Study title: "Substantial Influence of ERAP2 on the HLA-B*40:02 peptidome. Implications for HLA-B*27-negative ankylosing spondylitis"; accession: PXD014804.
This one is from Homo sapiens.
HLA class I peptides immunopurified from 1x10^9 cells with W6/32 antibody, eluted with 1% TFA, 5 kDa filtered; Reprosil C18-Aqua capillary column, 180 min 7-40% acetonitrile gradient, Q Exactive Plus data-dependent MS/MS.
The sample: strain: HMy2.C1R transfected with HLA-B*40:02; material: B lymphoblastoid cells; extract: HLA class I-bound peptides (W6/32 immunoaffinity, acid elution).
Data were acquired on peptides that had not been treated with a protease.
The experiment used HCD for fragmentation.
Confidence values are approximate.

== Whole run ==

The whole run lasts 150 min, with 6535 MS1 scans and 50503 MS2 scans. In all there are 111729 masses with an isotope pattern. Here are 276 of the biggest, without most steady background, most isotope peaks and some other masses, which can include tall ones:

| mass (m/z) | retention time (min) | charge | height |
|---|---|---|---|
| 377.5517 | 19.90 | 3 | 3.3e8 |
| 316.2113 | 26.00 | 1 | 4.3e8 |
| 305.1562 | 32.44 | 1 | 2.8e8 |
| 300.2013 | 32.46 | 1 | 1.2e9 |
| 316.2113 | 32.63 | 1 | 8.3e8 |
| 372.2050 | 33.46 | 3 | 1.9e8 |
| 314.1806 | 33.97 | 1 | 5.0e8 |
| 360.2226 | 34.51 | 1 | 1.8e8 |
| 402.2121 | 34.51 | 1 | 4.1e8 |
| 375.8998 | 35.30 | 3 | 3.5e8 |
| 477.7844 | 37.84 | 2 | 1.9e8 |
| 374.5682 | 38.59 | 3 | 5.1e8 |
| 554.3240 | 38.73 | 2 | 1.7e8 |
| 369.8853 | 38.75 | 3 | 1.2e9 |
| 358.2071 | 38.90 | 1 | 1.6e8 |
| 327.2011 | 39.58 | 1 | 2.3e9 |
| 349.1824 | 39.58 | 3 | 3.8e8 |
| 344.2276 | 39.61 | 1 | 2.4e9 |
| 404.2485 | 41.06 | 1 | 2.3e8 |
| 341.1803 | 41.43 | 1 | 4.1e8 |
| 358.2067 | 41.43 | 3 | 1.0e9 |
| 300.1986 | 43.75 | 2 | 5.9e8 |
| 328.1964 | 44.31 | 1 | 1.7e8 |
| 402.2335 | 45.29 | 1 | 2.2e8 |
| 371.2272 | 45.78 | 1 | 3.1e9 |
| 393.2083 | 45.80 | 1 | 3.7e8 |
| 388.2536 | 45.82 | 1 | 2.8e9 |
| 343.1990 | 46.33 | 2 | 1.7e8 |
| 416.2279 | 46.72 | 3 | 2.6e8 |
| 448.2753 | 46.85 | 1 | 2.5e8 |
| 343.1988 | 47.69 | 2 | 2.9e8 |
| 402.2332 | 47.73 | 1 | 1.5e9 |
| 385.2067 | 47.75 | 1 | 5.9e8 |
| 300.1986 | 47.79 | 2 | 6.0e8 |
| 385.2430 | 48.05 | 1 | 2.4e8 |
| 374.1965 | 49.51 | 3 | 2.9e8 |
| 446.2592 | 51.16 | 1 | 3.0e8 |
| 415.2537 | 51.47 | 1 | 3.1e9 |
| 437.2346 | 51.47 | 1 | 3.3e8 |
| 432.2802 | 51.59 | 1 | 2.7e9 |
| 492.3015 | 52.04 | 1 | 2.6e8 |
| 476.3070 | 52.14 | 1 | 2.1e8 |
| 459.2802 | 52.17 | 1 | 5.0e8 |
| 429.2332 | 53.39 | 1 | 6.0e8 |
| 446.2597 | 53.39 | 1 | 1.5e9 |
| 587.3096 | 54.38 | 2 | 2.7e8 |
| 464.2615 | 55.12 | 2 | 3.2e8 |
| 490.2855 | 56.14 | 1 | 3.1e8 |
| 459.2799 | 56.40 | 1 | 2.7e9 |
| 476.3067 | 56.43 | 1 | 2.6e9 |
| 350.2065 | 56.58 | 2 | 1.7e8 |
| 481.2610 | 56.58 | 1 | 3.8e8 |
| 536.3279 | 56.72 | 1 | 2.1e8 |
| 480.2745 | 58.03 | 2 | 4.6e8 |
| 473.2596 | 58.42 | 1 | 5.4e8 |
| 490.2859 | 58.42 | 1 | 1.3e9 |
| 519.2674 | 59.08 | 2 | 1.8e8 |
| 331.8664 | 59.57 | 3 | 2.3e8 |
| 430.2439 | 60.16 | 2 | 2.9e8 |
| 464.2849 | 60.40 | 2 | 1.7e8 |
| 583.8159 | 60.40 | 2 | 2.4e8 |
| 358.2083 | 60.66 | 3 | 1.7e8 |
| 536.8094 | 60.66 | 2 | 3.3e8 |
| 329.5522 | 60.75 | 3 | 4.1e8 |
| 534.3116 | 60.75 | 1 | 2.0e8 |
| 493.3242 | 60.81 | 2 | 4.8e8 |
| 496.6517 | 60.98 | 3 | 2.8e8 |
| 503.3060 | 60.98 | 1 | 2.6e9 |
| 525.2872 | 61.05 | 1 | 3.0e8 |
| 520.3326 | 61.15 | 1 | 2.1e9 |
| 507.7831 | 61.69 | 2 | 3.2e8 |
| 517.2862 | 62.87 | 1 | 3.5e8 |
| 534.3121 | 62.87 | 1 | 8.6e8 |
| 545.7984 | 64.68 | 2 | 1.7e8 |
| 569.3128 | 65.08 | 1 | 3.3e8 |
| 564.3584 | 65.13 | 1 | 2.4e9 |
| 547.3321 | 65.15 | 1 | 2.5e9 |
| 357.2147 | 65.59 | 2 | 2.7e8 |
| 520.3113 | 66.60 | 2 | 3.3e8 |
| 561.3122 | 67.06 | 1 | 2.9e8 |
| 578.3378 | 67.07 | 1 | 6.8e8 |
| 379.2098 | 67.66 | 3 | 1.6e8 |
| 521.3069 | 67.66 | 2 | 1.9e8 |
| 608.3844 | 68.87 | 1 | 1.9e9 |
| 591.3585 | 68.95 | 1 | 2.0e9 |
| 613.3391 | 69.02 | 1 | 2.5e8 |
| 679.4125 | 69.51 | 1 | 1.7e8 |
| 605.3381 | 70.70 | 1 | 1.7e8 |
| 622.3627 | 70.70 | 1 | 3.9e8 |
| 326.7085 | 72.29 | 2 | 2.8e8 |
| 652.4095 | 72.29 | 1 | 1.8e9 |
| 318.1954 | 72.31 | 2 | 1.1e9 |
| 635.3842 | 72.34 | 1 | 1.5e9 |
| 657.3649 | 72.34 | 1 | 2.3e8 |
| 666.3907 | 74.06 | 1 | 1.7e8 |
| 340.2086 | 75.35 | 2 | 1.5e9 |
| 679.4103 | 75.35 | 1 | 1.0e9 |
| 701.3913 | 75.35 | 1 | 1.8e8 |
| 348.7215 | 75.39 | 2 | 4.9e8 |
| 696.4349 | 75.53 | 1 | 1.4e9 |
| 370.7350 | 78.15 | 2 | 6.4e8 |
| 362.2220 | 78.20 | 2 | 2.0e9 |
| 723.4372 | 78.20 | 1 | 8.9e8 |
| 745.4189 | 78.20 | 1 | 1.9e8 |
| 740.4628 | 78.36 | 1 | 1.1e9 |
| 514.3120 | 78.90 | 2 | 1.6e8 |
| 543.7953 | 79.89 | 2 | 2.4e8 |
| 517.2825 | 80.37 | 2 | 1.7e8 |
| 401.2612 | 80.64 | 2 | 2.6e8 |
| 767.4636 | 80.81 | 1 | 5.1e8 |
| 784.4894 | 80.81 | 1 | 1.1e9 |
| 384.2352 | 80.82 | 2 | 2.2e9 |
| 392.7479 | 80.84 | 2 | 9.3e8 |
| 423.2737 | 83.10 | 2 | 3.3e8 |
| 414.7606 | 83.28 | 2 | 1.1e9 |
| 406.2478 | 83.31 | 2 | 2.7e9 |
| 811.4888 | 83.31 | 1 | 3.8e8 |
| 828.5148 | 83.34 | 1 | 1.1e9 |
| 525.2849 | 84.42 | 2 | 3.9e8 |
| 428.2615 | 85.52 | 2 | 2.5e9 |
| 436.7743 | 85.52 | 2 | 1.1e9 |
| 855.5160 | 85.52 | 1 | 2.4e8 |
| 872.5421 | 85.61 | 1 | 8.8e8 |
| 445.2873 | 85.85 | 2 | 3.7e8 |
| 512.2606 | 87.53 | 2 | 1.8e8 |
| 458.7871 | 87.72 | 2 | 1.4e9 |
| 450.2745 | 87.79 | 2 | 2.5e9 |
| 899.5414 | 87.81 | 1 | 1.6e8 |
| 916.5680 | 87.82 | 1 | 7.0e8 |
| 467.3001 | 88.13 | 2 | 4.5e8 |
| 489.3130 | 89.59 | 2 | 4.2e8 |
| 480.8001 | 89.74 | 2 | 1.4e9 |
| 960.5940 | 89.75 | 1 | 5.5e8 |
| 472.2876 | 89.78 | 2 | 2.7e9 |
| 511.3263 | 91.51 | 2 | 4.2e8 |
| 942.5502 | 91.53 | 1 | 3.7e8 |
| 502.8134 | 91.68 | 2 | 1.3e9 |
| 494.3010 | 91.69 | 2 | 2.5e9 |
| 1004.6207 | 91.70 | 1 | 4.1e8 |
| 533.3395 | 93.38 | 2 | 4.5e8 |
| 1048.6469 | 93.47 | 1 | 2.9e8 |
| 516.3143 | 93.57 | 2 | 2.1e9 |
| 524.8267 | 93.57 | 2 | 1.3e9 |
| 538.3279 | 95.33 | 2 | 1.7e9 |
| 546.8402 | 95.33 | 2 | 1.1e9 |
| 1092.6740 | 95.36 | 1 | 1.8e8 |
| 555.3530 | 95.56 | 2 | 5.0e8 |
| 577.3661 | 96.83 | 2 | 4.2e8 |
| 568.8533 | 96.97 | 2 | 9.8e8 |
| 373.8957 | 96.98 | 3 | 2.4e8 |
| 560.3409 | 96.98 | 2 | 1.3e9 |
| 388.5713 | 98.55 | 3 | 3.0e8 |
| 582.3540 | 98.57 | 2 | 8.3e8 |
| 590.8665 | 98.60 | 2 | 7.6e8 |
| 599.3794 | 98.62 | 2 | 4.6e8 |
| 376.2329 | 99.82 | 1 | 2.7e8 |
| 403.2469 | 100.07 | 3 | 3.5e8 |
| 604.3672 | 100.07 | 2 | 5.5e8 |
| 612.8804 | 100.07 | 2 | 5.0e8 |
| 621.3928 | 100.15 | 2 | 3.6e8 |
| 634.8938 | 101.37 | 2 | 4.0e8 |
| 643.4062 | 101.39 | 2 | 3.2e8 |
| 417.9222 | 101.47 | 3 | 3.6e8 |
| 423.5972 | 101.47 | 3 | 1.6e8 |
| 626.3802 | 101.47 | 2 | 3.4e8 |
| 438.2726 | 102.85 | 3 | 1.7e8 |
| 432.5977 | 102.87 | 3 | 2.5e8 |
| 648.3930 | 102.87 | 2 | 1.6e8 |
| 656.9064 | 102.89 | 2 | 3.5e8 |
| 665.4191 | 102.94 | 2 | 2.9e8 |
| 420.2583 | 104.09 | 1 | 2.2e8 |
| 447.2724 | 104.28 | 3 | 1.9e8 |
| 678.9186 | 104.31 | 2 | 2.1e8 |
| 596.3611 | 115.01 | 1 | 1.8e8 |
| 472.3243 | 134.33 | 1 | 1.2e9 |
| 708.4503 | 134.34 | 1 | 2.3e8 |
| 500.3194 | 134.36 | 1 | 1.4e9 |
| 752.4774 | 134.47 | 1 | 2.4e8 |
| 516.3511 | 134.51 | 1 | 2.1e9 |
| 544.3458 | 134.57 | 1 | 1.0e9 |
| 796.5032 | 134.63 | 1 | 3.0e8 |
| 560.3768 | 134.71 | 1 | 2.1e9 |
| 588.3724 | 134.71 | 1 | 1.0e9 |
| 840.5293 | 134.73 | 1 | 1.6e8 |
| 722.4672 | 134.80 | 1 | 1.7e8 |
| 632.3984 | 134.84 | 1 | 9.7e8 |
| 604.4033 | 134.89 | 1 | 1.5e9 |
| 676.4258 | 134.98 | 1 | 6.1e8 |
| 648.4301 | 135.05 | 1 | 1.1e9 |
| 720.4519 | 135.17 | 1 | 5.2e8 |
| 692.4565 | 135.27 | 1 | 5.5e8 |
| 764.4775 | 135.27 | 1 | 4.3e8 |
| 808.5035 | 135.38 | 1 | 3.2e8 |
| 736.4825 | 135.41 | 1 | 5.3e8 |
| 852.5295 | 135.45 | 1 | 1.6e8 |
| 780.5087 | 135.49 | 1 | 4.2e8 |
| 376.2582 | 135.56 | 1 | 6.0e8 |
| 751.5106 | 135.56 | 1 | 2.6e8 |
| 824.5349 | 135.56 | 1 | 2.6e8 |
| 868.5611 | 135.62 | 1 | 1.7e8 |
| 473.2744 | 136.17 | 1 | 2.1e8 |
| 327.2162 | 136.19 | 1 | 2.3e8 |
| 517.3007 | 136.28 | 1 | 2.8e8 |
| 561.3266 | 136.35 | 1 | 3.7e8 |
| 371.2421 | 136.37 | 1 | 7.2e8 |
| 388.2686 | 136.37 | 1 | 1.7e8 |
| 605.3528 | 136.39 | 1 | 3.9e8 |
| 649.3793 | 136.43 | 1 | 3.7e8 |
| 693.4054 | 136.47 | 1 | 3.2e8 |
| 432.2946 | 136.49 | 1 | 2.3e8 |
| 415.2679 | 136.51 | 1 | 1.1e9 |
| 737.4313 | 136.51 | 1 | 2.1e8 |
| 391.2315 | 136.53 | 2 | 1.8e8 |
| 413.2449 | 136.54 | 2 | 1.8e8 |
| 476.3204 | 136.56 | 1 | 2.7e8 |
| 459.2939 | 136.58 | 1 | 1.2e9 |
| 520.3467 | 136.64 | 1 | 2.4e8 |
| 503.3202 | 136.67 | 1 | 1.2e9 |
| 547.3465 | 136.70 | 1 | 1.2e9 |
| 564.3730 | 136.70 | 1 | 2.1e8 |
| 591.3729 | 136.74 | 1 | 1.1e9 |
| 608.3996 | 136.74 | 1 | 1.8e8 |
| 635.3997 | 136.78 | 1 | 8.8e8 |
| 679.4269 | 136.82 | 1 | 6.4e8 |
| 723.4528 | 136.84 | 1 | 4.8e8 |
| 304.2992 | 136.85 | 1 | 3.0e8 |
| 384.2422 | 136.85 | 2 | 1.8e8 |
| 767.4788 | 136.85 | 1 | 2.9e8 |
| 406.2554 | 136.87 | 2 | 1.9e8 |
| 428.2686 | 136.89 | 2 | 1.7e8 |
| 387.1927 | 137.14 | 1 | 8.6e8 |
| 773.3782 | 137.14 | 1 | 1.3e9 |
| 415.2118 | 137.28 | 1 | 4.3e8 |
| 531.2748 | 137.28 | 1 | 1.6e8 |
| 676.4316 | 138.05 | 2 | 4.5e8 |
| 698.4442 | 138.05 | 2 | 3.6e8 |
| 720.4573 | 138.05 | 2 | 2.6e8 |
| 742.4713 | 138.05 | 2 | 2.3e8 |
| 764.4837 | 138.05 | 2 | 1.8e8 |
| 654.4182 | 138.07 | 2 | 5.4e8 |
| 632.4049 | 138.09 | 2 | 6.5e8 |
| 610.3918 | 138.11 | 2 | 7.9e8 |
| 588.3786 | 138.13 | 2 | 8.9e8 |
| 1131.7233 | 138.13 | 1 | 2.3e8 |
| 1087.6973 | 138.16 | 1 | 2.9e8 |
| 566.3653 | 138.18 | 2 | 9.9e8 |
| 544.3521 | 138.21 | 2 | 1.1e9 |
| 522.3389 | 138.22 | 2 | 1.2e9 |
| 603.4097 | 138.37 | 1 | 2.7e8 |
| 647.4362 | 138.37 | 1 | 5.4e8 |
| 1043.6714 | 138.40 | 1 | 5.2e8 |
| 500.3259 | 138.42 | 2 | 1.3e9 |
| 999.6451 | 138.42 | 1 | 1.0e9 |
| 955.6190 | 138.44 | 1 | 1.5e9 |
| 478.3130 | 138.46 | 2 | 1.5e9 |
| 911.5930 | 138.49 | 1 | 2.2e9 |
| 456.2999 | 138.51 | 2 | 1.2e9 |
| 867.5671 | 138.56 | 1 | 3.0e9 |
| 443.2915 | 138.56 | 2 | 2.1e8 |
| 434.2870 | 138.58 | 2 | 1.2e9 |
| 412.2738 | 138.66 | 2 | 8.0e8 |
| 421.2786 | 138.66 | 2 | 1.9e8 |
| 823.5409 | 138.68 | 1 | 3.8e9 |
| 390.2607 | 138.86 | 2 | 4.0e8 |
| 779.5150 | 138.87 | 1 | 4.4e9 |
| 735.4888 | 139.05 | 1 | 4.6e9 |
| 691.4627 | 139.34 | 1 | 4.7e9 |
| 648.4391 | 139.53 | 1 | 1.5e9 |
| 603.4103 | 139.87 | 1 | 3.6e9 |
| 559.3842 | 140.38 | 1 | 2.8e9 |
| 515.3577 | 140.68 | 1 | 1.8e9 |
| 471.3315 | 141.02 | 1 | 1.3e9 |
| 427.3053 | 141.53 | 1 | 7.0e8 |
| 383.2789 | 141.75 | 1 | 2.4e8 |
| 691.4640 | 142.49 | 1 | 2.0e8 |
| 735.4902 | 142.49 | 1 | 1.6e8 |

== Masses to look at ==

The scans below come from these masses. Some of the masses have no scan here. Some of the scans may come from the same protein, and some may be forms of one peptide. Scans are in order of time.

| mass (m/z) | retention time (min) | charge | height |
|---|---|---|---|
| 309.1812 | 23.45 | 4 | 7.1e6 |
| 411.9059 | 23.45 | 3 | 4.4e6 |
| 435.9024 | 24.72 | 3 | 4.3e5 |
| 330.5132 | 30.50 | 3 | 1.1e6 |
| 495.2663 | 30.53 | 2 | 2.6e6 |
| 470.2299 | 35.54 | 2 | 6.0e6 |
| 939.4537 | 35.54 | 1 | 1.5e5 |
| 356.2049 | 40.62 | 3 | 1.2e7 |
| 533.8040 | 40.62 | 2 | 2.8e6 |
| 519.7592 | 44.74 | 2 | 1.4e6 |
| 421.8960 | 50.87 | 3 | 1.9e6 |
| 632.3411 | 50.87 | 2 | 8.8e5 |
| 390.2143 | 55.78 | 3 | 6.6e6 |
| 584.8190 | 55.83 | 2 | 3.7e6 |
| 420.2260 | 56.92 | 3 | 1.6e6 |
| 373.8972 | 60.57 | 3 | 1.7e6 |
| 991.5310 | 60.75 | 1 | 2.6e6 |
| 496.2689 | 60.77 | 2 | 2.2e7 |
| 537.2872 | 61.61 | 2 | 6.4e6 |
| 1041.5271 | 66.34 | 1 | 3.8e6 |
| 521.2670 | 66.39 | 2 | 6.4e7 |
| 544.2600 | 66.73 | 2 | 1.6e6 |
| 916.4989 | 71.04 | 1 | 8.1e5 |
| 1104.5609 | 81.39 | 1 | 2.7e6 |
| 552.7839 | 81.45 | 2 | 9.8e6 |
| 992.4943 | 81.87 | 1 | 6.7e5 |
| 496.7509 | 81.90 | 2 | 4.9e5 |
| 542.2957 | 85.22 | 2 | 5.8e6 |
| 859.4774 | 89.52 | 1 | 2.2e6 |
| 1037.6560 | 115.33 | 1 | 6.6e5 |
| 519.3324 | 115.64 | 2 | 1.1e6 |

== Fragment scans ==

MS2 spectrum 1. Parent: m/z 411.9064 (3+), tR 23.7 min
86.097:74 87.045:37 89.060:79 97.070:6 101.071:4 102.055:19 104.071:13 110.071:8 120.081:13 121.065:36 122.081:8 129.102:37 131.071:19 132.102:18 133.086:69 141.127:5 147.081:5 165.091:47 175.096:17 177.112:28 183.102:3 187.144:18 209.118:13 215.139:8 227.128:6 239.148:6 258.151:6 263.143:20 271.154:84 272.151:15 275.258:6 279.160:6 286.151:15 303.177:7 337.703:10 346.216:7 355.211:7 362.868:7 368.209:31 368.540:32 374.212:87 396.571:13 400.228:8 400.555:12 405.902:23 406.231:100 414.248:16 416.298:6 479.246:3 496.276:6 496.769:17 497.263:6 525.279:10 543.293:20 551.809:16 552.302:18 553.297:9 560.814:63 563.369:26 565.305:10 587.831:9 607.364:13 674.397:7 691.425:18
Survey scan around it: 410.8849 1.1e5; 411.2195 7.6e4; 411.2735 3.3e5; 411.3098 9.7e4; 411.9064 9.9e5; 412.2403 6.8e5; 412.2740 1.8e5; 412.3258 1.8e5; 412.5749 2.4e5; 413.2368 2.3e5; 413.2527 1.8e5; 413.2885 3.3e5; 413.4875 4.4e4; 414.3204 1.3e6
Fragment assignments:
L/I immonium 86.097
Q immonium 101.071
E immonium 102.055
F immonium 120.081
y1 132.102
b4-H2O++ 263.143
b4++ 272.151
b2 286.151
y5-NH3++ 337.703
y5++ 346.216
parent-H2O+++ 405.902
parent-NH3+++ 406.231
b3 414.248
y3 416.298
b7-NH3++ 479.246
b4-H2O 525.279
b4 543.293
b8++ 551.809
y4 563.369
y5-NH3 674.397
y5 691.425
Best candidate: REKEQFRKL (99%)

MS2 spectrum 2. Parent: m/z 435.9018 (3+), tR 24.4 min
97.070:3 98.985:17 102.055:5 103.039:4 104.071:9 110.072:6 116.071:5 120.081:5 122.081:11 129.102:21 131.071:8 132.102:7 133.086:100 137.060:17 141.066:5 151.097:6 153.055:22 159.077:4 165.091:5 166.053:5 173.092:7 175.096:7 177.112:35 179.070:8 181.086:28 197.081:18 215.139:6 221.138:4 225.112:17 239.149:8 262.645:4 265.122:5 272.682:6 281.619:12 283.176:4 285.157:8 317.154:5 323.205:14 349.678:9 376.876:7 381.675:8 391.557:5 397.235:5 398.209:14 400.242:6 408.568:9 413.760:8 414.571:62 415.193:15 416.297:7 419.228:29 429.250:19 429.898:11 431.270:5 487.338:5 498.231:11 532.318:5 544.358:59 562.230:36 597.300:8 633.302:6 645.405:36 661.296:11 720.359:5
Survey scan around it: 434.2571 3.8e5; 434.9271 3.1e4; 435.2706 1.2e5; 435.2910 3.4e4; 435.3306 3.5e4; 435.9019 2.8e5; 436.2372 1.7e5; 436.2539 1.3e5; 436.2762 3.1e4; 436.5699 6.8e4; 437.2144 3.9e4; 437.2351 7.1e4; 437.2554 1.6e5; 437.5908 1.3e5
Fragment assignments:
E immonium 102.055
y1 132.102
y5++ 272.682
b4++ 281.619
y6++ 323.205
b6++ 381.675
parent-CH4SO+++ 414.571
b3 415.193
y3 416.297
parent-H2O+++ 429.898
y4 487.338
b4-CH4SO 498.231
y5 544.358
b4 562.230
b5-CH4SO 597.300
a5 633.302
y6 645.405
b5 661.296
Best candidate: REEM[+15.9949]VTGAKRL (99%)

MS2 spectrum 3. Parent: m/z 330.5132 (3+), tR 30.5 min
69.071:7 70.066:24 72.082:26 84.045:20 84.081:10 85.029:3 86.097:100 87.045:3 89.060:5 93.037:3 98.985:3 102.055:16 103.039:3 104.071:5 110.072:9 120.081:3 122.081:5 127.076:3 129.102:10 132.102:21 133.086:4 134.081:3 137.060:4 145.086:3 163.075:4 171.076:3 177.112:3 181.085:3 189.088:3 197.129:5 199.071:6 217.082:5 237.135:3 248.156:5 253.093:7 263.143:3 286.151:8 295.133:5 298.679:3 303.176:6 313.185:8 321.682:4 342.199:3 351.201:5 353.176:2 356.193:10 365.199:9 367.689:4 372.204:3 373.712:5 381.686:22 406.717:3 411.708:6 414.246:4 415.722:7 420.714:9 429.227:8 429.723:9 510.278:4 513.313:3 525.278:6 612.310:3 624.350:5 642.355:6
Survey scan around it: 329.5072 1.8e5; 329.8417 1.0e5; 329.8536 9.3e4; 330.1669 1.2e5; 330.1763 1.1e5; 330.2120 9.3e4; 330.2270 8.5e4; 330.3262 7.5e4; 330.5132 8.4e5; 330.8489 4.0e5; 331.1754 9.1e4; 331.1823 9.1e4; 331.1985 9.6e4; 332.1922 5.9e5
Fragment assignments:
V immonium 72.082
E-H2O immonium 84.045
K-NH3 immonium 84.081
L/I immonium 86.097
E immonium 102.055
y1 132.102
int ES-CO 189.088
int ES-H2O 199.071
int ES 217.082
b4-H2O++ 248.156
b2 286.151
b5++ 321.682
b6-H2O++ 356.193
b6++ 365.199
b3 414.246
b7-H2O++ 420.714
b7++ 429.723
b4 513.313
b5-H2O 624.350
b5 642.355
Best candidate: REKVESEL (99%)

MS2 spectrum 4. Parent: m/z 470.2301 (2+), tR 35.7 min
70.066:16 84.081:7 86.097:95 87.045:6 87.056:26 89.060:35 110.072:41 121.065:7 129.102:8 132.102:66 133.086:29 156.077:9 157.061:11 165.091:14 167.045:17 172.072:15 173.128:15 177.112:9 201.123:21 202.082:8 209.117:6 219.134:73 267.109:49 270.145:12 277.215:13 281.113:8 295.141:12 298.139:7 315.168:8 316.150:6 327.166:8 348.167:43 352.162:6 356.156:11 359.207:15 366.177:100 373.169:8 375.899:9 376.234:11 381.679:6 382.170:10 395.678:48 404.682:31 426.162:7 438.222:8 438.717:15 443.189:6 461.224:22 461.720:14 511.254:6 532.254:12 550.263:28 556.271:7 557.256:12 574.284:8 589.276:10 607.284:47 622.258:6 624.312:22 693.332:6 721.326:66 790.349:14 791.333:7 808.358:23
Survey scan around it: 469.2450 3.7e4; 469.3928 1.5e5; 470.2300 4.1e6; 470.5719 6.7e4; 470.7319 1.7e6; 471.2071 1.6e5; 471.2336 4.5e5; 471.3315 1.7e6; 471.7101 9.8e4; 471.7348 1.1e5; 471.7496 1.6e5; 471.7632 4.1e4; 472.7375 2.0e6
Fragment assignments:
P immonium 70.066
L/I immonium 86.097
N immonium 87.056
H immonium 110.072
y1 132.102
int GN 172.072
y2-H2O 201.123
int NS 202.082
y2 219.134
b2 267.109
b6-H2O++ 295.141
y3-H2O 315.168
y3-NH3 316.150
b3-H2O 348.167
b7-H2O++ 352.162
int PSGN 356.156
b3 366.177
y4-NH3 373.169
b8-H2O++ 395.678
b8++ 404.682
int PSGNS 443.189
parent-H2O++ 461.224
parent-NH3++ 461.720
b5-H2O 532.254
b5 550.263
y6-H2O 556.271
y6-NH3 557.256
y6 574.284
b6-H2O 589.276
b6 607.284
a7 693.332
b7 721.326
b8-H2O 790.349
b8-NH3 791.333
b8 808.358
Best candidate: HEVPSGNSL (99%)

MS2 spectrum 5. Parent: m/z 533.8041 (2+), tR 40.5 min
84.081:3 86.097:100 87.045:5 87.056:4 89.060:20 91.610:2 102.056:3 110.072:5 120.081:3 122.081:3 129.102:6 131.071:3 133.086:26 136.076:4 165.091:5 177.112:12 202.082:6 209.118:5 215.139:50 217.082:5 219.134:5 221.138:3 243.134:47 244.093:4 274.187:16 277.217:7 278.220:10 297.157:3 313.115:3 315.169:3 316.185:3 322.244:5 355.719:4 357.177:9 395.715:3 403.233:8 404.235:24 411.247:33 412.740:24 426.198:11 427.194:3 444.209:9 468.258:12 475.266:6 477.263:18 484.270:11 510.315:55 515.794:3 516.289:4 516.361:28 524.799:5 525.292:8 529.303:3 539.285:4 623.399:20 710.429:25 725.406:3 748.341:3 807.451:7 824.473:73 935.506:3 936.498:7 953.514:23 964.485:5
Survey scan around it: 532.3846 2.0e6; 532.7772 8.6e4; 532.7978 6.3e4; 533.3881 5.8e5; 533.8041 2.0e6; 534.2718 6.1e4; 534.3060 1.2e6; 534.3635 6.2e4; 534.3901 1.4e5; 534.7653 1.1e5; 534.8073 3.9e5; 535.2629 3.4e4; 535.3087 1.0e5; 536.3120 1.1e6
Fragment assignments:
L/I immonium 86.097
N immonium 87.056
E immonium 102.056
H immonium 110.072
int NS 202.082
a2 215.139
b2 243.134
int EN 244.093
y2 274.187
y6++ 355.719
b3 357.177
y3 411.247
y7++ 412.740
b4-H2O 426.198
b4 444.209
y8-H2O++ 468.258
b8++ 475.266
y8++ 477.263
y4 510.315
parent-H2O++ 524.799
parent-NH3++ 525.292
b5-H2O 539.285
y5 623.399
y6 710.429
y7-NH3 807.451
y7 824.473
y8-H2O 935.506
y8-NH3 936.498
y8 953.514
Best candidate: IENSIVHRV (99%)

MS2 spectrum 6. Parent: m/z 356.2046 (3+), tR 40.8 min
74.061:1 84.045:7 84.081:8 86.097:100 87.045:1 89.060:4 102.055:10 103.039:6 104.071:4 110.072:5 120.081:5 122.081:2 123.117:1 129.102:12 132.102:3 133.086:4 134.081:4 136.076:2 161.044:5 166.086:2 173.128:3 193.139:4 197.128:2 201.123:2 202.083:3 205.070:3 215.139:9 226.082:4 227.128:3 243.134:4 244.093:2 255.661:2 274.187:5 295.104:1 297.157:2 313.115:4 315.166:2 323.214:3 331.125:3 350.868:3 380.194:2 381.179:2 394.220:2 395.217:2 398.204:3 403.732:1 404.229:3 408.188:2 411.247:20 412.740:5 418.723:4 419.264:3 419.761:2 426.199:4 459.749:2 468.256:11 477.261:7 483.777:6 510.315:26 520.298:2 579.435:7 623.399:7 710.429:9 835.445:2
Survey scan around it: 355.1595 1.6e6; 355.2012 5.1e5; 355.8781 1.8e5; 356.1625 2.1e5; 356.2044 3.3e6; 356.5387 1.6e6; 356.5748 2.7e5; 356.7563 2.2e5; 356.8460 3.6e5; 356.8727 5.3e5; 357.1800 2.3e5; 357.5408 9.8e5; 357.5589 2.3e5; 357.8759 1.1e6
The same neutral mass as scan 5, in a different charge state and at about the same time. Shared peaks include scan 5's b2, y2, y3, y4, y5, y6, y7++ and y8++.
Fragment assignments:
E-H2O immonium 84.045
L/I immonium 86.097
E immonium 102.055
H immonium 110.072
int SI-CO 173.128
int SI 201.123
int NS 202.083
a2 215.139
int EN-H2O 226.082
b2 243.134
int EN 244.093
y4++ 255.661
y2 274.187
int NSI-H2O 297.157
int ENS-H2O 313.115
int NSI 315.166
int ENS 331.125
y3-NH3 394.220
y7-H2O++ 403.732
y7-NH3++ 404.229
y3 411.247
y7++ 412.740
b4-H2O 426.199
y8-H2O++ 468.256
y8++ 477.261
y4 510.315
y5 623.399
y6 710.429
Best candidate: IENSIVHRV (99%)

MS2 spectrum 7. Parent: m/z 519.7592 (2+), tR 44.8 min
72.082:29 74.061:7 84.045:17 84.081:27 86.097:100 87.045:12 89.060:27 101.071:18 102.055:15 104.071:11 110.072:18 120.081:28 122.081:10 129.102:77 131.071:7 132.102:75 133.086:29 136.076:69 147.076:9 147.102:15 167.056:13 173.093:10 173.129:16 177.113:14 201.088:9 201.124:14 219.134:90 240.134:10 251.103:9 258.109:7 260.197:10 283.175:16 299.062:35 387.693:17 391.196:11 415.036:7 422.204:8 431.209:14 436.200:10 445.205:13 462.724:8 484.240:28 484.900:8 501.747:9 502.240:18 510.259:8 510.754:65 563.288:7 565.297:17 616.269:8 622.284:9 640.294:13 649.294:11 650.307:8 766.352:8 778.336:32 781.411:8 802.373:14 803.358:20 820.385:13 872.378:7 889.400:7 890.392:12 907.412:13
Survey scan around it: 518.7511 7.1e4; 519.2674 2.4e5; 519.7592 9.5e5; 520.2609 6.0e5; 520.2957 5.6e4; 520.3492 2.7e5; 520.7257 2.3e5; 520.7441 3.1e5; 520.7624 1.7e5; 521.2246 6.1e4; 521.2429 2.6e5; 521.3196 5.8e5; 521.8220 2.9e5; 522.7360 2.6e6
Fragment assignments:
E-H2O immonium 84.045
K-NH3 immonium 84.081
L/I immonium 86.097
a1 101.071
E immonium 102.055
y1 132.102
Y immonium 136.076
y2-H2O 201.124
y2 219.134
int SY 251.103
b2 258.109
b8-H2O++ 445.205
parent-H2O++ 510.754
b6-NH3 640.294
y7 781.411
b7-H2O 802.373
b7-NH3 803.358
b7 820.385
b8-H2O 889.400
b8-NH3 890.392
b8 907.412
Best candidate: QEKPSSYSL (90%)

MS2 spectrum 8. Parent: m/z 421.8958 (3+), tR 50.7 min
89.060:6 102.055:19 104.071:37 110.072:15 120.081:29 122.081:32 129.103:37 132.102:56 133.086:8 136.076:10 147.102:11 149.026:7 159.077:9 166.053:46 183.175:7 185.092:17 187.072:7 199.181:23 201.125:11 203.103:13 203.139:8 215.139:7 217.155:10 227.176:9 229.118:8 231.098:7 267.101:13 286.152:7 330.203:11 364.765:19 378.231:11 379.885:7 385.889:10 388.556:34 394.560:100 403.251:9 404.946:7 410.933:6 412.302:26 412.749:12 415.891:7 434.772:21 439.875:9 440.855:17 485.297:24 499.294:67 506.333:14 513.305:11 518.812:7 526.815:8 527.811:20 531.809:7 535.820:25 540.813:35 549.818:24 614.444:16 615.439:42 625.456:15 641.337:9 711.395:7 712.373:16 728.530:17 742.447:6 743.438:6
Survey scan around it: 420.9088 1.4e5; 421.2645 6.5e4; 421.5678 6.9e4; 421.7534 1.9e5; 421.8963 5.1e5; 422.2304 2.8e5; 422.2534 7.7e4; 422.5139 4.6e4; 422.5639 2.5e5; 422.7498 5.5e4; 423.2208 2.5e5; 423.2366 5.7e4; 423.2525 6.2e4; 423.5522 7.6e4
Fragment assignments:
E immonium 102.055
y1 166.053
y2-CH4SO 203.103
y2 267.101
b2 286.152
b6++ 378.231
parent-H2O+++ 415.891
b7++ 434.772
b8++ 499.294
b9-H2O++ 540.813
b9++ 549.818
Best candidate: RELRSIIETM[+15.9949] (99%)

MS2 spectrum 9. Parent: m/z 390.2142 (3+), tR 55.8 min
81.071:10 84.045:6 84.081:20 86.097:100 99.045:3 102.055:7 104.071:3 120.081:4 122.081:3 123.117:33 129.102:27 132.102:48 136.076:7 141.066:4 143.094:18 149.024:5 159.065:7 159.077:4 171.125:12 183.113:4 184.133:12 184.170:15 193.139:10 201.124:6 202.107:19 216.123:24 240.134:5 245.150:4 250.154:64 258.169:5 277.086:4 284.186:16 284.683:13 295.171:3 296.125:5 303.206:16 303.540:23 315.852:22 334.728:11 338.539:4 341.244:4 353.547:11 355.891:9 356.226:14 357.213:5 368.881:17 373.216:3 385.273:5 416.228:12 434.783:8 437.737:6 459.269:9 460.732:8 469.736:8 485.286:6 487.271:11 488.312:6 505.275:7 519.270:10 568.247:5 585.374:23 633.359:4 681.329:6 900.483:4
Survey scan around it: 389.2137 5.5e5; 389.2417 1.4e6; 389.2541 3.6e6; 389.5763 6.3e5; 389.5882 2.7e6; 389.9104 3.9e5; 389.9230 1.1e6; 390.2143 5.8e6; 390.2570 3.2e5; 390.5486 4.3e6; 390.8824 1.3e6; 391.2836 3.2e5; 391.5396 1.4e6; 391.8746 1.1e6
Fragment assignments:
E-H2O immonium 84.045
K-NH3 immonium 84.081
L/I immonium 86.097
E immonium 102.055
y1 132.102
Y immonium 136.076
b2 277.086
int KEV 357.213
parent-CH4SO+++ 368.881
b7-H2O++ 460.732
b7++ 469.736
y4 488.312
b8++ 519.270
b4 568.247
b5 681.329
Best candidate: M[+15.9949]EKYLKEVL (99%)

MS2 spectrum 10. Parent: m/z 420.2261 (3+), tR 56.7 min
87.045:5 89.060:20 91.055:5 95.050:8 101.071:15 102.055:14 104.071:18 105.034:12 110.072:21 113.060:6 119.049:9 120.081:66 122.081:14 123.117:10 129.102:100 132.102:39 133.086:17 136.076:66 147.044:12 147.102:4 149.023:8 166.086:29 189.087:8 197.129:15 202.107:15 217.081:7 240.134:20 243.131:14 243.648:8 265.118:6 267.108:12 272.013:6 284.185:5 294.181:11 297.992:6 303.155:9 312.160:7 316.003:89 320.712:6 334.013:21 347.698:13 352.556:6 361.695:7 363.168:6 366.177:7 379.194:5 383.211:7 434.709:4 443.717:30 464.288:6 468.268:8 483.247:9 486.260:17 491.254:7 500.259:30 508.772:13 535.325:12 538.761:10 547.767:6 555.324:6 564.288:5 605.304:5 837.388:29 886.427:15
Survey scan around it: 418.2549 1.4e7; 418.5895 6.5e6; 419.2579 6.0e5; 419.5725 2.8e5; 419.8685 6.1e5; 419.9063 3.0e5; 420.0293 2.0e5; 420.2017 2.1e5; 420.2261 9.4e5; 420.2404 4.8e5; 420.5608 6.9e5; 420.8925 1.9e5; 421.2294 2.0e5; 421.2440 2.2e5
Fragment assignments:
Q immonium 101.071
E immonium 102.055
y1 132.102
b2-H2O 240.134
y2-NH3 243.131
b6++ 379.194
b7-H2O++ 434.709
b7++ 443.717
b8-H2O++ 491.254
b8++ 500.259
b9++ 564.288
b7 886.427
Best candidate: KERDVEELQL (90%)

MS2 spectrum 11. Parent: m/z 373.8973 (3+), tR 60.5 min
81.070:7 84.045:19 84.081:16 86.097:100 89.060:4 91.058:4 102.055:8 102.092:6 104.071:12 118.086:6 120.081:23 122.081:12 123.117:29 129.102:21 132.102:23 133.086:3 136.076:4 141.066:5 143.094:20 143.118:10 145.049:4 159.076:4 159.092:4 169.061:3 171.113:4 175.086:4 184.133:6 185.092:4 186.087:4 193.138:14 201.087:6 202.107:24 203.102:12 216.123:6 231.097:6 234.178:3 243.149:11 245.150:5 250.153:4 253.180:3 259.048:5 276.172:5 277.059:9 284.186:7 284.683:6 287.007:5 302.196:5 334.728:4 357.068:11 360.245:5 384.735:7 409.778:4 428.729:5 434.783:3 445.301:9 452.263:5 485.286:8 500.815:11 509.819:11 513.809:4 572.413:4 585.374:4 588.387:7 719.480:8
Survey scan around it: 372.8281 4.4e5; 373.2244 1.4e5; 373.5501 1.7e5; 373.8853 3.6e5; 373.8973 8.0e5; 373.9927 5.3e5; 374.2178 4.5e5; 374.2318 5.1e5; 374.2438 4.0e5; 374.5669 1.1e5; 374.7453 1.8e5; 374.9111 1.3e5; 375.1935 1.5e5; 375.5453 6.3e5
Fragment assignments:
E-H2O immonium 84.045
K-NH3 immonium 84.081
L/I immonium 86.097
E immonium 102.055
F immonium 120.081
y1 132.102
a2 203.102
b2 231.097
y6++ 360.245
y7++ 409.778
y8++ 445.301
y9-H2O++ 500.815
y9++ 509.819
y5 572.413
y6 719.480
Best candidate: TEAVFKKALL (99%)

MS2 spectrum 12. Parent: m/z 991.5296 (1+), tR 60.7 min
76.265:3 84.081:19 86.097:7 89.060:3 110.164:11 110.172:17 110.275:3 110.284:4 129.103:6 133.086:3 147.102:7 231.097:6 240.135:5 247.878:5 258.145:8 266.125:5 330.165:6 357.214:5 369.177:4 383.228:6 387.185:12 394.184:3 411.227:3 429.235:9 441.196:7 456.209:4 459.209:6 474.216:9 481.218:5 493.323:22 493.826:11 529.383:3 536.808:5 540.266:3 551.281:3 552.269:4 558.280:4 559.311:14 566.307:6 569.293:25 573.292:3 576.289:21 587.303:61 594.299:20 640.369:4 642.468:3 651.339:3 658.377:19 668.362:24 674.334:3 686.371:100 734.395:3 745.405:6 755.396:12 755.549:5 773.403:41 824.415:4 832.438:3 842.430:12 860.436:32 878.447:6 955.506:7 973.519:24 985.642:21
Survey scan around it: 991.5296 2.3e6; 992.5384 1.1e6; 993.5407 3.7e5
Fragment assignments:
K-NH3 immonium 84.081
L/I immonium 86.097
b2 258.145
int ESI 330.165
b3 387.185
int ESIV 429.235
b4-H2O 456.209
int EESI 459.209
b4 474.216
a5 559.311
b5-H2O 569.293
b5 587.303
a6 658.377
b6-H2O 668.362
b6 686.371
y7 734.395
a7 745.405
b7-H2O 755.396
b7 773.403
a8 832.438
b8-H2O 842.430
b8 860.436
parent-H2O 973.519
Best candidate: KEESIVSSL (99%)

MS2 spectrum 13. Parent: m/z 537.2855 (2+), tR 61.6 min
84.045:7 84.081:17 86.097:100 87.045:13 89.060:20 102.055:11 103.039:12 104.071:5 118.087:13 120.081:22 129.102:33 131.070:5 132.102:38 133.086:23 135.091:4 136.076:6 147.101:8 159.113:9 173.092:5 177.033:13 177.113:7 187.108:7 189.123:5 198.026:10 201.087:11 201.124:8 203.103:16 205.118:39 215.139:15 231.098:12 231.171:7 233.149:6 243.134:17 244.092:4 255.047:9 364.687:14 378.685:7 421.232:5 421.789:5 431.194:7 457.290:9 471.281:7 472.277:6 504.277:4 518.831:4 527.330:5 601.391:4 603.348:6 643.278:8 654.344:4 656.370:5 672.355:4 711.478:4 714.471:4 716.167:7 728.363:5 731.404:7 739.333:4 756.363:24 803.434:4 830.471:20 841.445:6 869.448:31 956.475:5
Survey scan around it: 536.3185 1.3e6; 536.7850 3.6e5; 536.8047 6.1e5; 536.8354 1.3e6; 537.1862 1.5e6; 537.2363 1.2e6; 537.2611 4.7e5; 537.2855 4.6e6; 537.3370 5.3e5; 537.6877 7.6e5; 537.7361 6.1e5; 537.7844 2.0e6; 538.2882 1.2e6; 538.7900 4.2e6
Fragment assignments:
E-H2O immonium 84.045
L/I immonium 86.097
E immonium 102.055
y1 118.087
y2-H2O 187.108
y2 205.118
b2 244.092
b6++ 378.685
b5 643.278
a6 728.363
b6-NH3 739.333
b6 756.363
y7 830.471
b7 869.448
b8 956.475
Best candidate: NEERNLLSV (99%)

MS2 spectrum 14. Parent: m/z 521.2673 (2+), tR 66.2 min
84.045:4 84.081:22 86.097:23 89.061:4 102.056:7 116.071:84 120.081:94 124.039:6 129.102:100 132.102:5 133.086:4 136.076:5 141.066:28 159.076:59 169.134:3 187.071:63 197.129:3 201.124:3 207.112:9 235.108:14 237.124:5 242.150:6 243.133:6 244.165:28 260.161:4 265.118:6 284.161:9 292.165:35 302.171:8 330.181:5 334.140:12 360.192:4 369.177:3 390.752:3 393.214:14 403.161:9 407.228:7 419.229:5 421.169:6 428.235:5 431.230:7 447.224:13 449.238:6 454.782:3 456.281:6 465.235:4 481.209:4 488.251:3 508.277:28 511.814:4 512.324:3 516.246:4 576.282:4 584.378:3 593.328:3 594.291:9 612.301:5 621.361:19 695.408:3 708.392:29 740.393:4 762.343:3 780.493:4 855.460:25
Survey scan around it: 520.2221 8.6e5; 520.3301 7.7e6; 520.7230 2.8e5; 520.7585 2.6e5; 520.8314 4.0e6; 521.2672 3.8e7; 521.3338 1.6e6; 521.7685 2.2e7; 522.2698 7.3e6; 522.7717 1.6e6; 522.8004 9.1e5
Fragment assignments:
E-H2O immonium 84.045
K-NH3 immonium 84.081
L/I immonium 86.097
E immonium 102.056
y1 116.071
F immonium 120.081
Y immonium 136.076
a2 159.076
b2 187.071
int SI 201.124
int FS-CO 207.112
int FS 235.108
int TY-CO 237.124
y2 244.165
int TY 265.118
int SIT-H2O 284.161
int YK 292.165
int SIT 302.171
b3 334.140
int TYK 393.214
b4-H2O 403.161
y3 407.228
y7-H2O++ 419.229
b4 421.169
y7++ 428.235
int FSIT 449.238
int SITY 465.235
y4 508.277
b5-H2O 516.246
y5 621.361
y6 708.392
y7 855.460
Best candidate: GEFSITYKP (99%)

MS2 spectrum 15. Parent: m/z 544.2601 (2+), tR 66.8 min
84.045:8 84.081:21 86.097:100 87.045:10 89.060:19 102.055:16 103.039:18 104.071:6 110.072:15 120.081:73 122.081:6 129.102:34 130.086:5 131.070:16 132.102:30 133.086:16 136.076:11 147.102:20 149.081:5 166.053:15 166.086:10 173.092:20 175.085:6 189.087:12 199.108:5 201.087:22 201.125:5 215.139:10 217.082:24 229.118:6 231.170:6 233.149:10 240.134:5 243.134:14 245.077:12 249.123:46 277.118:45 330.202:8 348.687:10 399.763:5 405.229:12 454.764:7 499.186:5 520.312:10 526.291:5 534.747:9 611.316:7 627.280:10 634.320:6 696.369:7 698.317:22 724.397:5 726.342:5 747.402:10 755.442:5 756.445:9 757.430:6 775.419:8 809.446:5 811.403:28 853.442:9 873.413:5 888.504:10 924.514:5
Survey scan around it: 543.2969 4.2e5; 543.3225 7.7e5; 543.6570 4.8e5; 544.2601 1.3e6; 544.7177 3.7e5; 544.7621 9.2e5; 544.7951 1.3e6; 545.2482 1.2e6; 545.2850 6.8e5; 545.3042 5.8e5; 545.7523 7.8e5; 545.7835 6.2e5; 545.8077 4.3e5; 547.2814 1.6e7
Fragment assignments:
E-H2O immonium 84.045
K-NH3 immonium 84.081
L/I immonium 86.097
E immonium 102.055
F immonium 120.081
y1 166.086
a2 249.123
b2 277.118
y4 499.186
y5 627.280
y6-CH4SO 634.320
y6 698.317
y7-CH4SO 747.402
y7 811.403
Best candidate: FEIAKM[+15.9949]EGF (99%)

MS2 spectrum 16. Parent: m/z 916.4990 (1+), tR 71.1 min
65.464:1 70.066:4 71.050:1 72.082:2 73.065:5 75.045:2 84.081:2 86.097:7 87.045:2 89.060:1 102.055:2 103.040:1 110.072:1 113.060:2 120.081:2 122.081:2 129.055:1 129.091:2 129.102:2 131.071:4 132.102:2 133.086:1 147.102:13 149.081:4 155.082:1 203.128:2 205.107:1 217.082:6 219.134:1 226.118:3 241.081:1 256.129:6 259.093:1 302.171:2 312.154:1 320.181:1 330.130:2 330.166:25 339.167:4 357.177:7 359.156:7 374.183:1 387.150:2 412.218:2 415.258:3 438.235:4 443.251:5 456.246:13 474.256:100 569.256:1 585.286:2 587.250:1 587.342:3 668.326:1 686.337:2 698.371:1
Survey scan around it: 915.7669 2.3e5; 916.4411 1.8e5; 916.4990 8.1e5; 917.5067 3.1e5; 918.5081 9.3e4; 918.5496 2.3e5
Fragment assignments:
P immonium 70.066
V immonium 72.082
L/I immonium 86.097
E immonium 102.055
int PG 155.082
b2 217.082
y2 219.134
int PGT 256.129
a3 302.171
y3 320.181
b3 330.166
int PGTT 357.177
a4 415.258
b4 443.251
y5-H2O 456.246
y5 474.256
y6 587.342
b7 698.371
Best candidate: SELIPGTTV (95%)

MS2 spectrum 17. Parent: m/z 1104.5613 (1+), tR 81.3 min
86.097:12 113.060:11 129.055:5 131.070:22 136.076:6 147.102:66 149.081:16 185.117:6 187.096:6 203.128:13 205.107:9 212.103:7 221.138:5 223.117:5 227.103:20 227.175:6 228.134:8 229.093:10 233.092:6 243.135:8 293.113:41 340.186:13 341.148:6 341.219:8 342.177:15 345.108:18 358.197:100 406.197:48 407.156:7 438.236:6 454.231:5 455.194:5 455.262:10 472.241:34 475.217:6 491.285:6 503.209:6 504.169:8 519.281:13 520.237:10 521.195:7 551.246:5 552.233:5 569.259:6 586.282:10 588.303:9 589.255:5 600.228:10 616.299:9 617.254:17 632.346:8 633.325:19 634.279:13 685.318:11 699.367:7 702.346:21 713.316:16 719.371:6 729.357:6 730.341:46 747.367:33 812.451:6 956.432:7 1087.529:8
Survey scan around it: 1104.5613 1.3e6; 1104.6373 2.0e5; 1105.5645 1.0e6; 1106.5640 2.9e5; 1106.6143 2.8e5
Fragment assignments:
L/I immonium 86.097
Y immonium 136.076
int NP 212.103
int PE 227.103
int IL 227.175
int LN 228.134
int NN 229.093
y2-H2O 243.135
b2 293.113
y3-H2O 340.186
int NPE 341.148
int ILN 341.219
int LNN 342.177
y3 358.197
b3 406.197
y4-H2O 454.231
int ILNN 455.262
y4 472.241
a4 491.285
b4 519.281
y5-NH3 569.259
y5 586.282
b5-NH3 616.299
b5 633.325
y6 699.367
a6 719.371
b6-H2O 729.357
b6-NH3 730.341
b6 747.367
y7 812.451
b8-NH3 956.432
parent-NH3 1087.529
Best candidate: YEILNNPEL (99%)

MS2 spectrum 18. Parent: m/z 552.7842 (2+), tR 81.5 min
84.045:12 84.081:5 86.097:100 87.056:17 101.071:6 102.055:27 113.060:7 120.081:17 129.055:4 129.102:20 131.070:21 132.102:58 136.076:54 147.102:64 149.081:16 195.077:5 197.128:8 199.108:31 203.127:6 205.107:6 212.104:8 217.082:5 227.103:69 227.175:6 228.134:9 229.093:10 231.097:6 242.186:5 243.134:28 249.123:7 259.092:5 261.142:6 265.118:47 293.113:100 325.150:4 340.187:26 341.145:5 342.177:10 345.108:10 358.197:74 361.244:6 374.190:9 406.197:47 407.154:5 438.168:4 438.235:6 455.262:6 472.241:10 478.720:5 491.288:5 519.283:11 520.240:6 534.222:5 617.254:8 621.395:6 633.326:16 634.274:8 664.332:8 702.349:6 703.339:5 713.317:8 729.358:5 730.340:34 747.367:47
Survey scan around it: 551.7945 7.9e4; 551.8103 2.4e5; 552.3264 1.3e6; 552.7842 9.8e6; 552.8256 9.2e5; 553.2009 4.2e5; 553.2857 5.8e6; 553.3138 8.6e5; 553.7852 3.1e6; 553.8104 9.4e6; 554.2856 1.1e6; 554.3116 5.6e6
The same neutral mass as scan 17, at another charge and at about the same time. The peaks in common include scan 17's b2, b3, b4, b5, b6, y3 and y4.
Fragment assignments:
E-H2O immonium 84.045
L/I immonium 86.097
N immonium 87.056
E immonium 102.055
y1 132.102
Y immonium 136.076
int PE-CO 199.108
int NP 212.104
int PE 227.103
int IL 227.175
int LN 228.134
int NN 229.093
y2-H2O 243.134
y2 261.142
a2 265.118
b2 293.113
y3-H2O 340.187
int NPE 341.145
int LNN 342.177
y3 358.197
b3 406.197
int ILNN 455.262
y4 472.241
a4 491.288
b4 519.283
b5 633.326
b6-H2O 729.358
b6-NH3 730.340
b6 747.367
Best candidate: YEILNNPEL (99%)

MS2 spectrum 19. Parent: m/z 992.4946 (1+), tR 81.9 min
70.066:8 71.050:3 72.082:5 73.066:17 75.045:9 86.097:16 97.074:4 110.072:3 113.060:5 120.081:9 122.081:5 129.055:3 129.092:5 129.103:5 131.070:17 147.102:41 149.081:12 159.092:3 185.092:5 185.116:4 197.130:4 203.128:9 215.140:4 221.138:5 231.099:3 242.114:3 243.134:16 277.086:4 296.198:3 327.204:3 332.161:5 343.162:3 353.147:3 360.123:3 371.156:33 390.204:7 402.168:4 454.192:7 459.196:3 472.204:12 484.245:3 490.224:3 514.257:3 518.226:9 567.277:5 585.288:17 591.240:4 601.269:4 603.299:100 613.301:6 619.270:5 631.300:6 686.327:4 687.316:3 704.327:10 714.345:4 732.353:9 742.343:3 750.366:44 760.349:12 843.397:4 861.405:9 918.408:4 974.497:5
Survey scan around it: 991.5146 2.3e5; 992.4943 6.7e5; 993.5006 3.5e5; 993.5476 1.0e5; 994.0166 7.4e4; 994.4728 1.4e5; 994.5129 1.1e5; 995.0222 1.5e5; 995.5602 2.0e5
Fragment assignments:
P immonium 70.066
L/I immonium 86.097
F immonium 120.081
int PS 185.092
a2 215.140
int ET 231.099
int PSG 242.114
b2 243.134
int FPS 332.161
int PSGE 371.156
b3 390.204
int PSGET 472.204
y6-H2O 585.288
y6 603.299
b6-H2O 613.301
b6 631.300
y7-H2O 732.353
b7-H2O 742.343
y7 750.366
b7 760.349
b8-H2O 843.397
b8 861.405
parent-H2O 974.497
Best candidate: LEFPSGETI (99%)

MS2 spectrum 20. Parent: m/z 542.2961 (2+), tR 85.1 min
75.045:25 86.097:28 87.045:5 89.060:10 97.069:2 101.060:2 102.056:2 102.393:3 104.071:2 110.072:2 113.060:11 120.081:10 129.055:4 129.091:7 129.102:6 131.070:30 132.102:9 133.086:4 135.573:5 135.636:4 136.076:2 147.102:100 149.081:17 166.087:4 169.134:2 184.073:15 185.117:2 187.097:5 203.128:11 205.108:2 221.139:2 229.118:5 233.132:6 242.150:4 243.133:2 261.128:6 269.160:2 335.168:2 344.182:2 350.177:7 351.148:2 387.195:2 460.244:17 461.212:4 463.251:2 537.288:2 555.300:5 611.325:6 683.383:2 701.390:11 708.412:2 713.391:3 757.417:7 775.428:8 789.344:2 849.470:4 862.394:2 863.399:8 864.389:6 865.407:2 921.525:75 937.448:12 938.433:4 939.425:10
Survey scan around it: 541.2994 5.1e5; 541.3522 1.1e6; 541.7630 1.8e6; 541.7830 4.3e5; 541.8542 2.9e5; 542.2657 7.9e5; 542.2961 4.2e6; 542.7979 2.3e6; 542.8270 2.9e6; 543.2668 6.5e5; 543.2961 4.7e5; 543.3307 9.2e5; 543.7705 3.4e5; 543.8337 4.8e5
Fragment assignments: none
Best candidate: no reliable match

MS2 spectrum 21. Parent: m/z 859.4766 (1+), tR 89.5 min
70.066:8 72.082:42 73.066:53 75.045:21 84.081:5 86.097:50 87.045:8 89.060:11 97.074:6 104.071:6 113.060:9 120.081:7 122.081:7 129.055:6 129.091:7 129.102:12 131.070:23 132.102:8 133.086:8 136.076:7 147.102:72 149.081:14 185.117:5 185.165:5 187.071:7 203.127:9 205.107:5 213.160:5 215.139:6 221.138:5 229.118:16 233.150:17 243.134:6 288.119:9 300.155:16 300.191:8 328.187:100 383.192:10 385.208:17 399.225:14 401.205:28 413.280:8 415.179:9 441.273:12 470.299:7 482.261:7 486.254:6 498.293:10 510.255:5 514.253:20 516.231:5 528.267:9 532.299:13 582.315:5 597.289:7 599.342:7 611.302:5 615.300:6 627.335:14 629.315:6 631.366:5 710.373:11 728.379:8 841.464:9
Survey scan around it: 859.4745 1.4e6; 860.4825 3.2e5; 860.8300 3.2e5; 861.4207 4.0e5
Fragment assignments:
V immonium 72.082
L/I immonium 86.097
y1 132.102
int VL-CO 185.165
int GE 187.071
int VL 213.160
y2-H2O 215.139
b2 229.118
y2 233.150
int GET 288.119
int LGE 300.155
a3 300.191
b3 328.187
int DVLG 385.208
int VLGE 399.225
y4-H2O 401.205
b4 441.273
a5 470.299
b5 498.293
y5 532.299
a6 599.342
b6 627.335
y6 631.366
b7-H2O 710.373
b7 728.379
parent-H2O 841.464
Best candidate: IDVLGETL (80%) or VEVIEGTL (5%)
More than one sequence is compatible with the scan.

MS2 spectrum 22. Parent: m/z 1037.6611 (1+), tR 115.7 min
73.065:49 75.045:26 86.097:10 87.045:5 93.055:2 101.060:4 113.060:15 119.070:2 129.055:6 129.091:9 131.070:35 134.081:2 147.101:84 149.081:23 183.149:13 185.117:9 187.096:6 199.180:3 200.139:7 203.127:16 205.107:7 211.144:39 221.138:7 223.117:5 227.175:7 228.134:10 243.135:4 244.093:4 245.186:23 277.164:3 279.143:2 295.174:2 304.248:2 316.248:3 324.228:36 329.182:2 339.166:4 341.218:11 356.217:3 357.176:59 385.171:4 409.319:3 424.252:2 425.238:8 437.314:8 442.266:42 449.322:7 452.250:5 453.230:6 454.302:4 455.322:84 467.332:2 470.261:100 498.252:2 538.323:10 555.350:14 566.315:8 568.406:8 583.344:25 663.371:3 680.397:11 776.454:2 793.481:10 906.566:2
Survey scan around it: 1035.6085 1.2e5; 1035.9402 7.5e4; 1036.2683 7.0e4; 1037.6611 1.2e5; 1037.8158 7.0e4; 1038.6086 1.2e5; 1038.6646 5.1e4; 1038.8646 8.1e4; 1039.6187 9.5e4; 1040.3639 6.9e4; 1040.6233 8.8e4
Fragment assignments:
L/I immonium 86.097
y2-H2O 227.175
b2 243.135
y2 245.186
int IIP 324.228
a3 329.182
int NII 341.218
b3 357.176
y4-H2O 437.314
a4 442.266
b4-H2O 452.250
b4-NH3 453.230
y4 455.322
b4 470.261
a5 555.350
b5-NH3 566.315
y5 568.406
b5 583.344
b6-NH3 663.371
b6 680.397
b7-NH3 776.454
b7 793.481
b8 906.566
Best candidate: IENIIPIII (99%)

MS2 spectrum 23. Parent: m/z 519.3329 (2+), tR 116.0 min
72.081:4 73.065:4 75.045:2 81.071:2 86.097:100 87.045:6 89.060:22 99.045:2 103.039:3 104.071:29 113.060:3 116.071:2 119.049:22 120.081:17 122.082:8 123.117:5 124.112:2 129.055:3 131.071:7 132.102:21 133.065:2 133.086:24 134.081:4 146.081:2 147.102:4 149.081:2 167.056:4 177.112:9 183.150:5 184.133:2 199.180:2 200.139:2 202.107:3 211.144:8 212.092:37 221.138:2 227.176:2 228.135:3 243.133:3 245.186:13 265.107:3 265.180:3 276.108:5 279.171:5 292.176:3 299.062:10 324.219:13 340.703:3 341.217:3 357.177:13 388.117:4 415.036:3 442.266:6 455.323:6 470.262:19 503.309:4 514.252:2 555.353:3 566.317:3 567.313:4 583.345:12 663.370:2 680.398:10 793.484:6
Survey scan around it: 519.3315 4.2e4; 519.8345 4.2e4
Same neutral mass as scan 22, in a different charge state and at about the same time. The peaks in common include that scan's b2, b3, b4, b5, b6, b7, y2 and y4.
Fragment assignments:
L/I immonium 86.097
y1 132.102
y2-H2O 227.176
b2 243.133
y2 245.186
int NII 341.217
b3 357.177
a4 442.266
y4 455.323
b4 470.262
a5 555.353
b5-NH3 566.317
b5 583.345
b6-NH3 663.370
b6 680.398
b7 793.484
Best candidate: IENIIPIII (99%)

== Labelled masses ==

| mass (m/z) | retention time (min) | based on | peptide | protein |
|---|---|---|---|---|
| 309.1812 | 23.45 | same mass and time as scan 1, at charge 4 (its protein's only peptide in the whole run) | REKEQFRKL | HNRNPA2B1 (rests on one peptide) |
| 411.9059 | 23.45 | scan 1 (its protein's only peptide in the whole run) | REKEQFRKL | HNRNPA2B1 (rests on one peptide) |
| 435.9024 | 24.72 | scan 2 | REEM[+15.9949]VTGAKRL | SYVN1 |
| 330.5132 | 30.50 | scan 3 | REKVESEL | YWHAQ (or a close relative) |
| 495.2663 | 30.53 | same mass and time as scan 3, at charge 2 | REKVESEL | YWHAQ (or a close relative) |
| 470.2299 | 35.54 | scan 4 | HEVPSGNSL | SH3KBP1 |
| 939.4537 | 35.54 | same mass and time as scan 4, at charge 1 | HEVPSGNSL | SH3KBP1 |
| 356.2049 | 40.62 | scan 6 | IENSIVHRV | UTP6 |
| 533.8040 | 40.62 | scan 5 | IENSIVHRV | UTP6 |
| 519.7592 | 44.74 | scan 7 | QEKPSSYSL | CEP104 |
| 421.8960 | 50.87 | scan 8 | RELRSIIETM[+15.9949] | SH3KBP1 |
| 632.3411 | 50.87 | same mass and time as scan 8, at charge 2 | RELRSIIETM[+15.9949] | SH3KBP1 |
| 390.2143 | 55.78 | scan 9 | M[+15.9949]EKYLKEVL | CHKA |
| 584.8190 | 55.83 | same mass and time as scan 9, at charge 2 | M[+15.9949]EKYLKEVL | CHKA |
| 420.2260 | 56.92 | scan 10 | KERDVEELQL | CLIP1 |
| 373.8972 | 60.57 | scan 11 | TEAVFKKALL | UTP6 |
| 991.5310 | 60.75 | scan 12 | KEESIVSSL | ARFGAP3 |
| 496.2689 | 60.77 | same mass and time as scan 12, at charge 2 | KEESIVSSL | ARFGAP3 |
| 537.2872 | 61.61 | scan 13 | NEERNLLSV | YWHAQ (or a close relative) |
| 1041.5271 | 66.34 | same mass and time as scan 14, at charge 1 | GEFSITYKP | RPS15 |
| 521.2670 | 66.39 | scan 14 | GEFSITYKP | RPS15 |
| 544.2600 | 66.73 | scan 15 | FEIAKM[+15.9949]EGF | OGA |
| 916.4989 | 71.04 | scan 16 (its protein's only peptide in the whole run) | SELIPGTTV | ITGB3 (rests on one peptide) |
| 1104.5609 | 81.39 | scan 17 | YEILNNPEL | YWHAQ |
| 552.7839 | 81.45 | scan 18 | YEILNNPEL | YWHAQ |
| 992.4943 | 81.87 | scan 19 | LEFPSGETI | SEC23IP |
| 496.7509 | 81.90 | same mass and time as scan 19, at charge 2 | LEFPSGETI | SEC23IP |
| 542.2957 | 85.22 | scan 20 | unlabelled | - |
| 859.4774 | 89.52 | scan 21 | IDVLGETL (uncertain) | CEP104, if the peptide is right |
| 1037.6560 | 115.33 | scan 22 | IENIIPIII | NCAPD3 |
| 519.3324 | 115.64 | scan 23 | IENIIPIII | NCAPD3 |

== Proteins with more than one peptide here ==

- Scans 3, 13, 17 and 18: 3 peptides of 14-3-3 protein theta (YWHAQ, P27348). These scans cover residues 38-46, 83-90 and 179-187 of its 245 residues. 2 of the peptides could also come from a close relative.
- Scans 4 and 8: 2 peptides of SH3 domain-containing kinase-binding protein 1 (SH3KBP1, Q96B97). These scans cover residues 75-83 and 617-626 of its 665 residues.
- Scans 5, 6 and 11: 2 peptides of U3 small nucleolar RNA-associated protein 6 homolog (UTP6, Q9NYH9). These scans cover residues 84-92 and 457-466 of its 597 residues.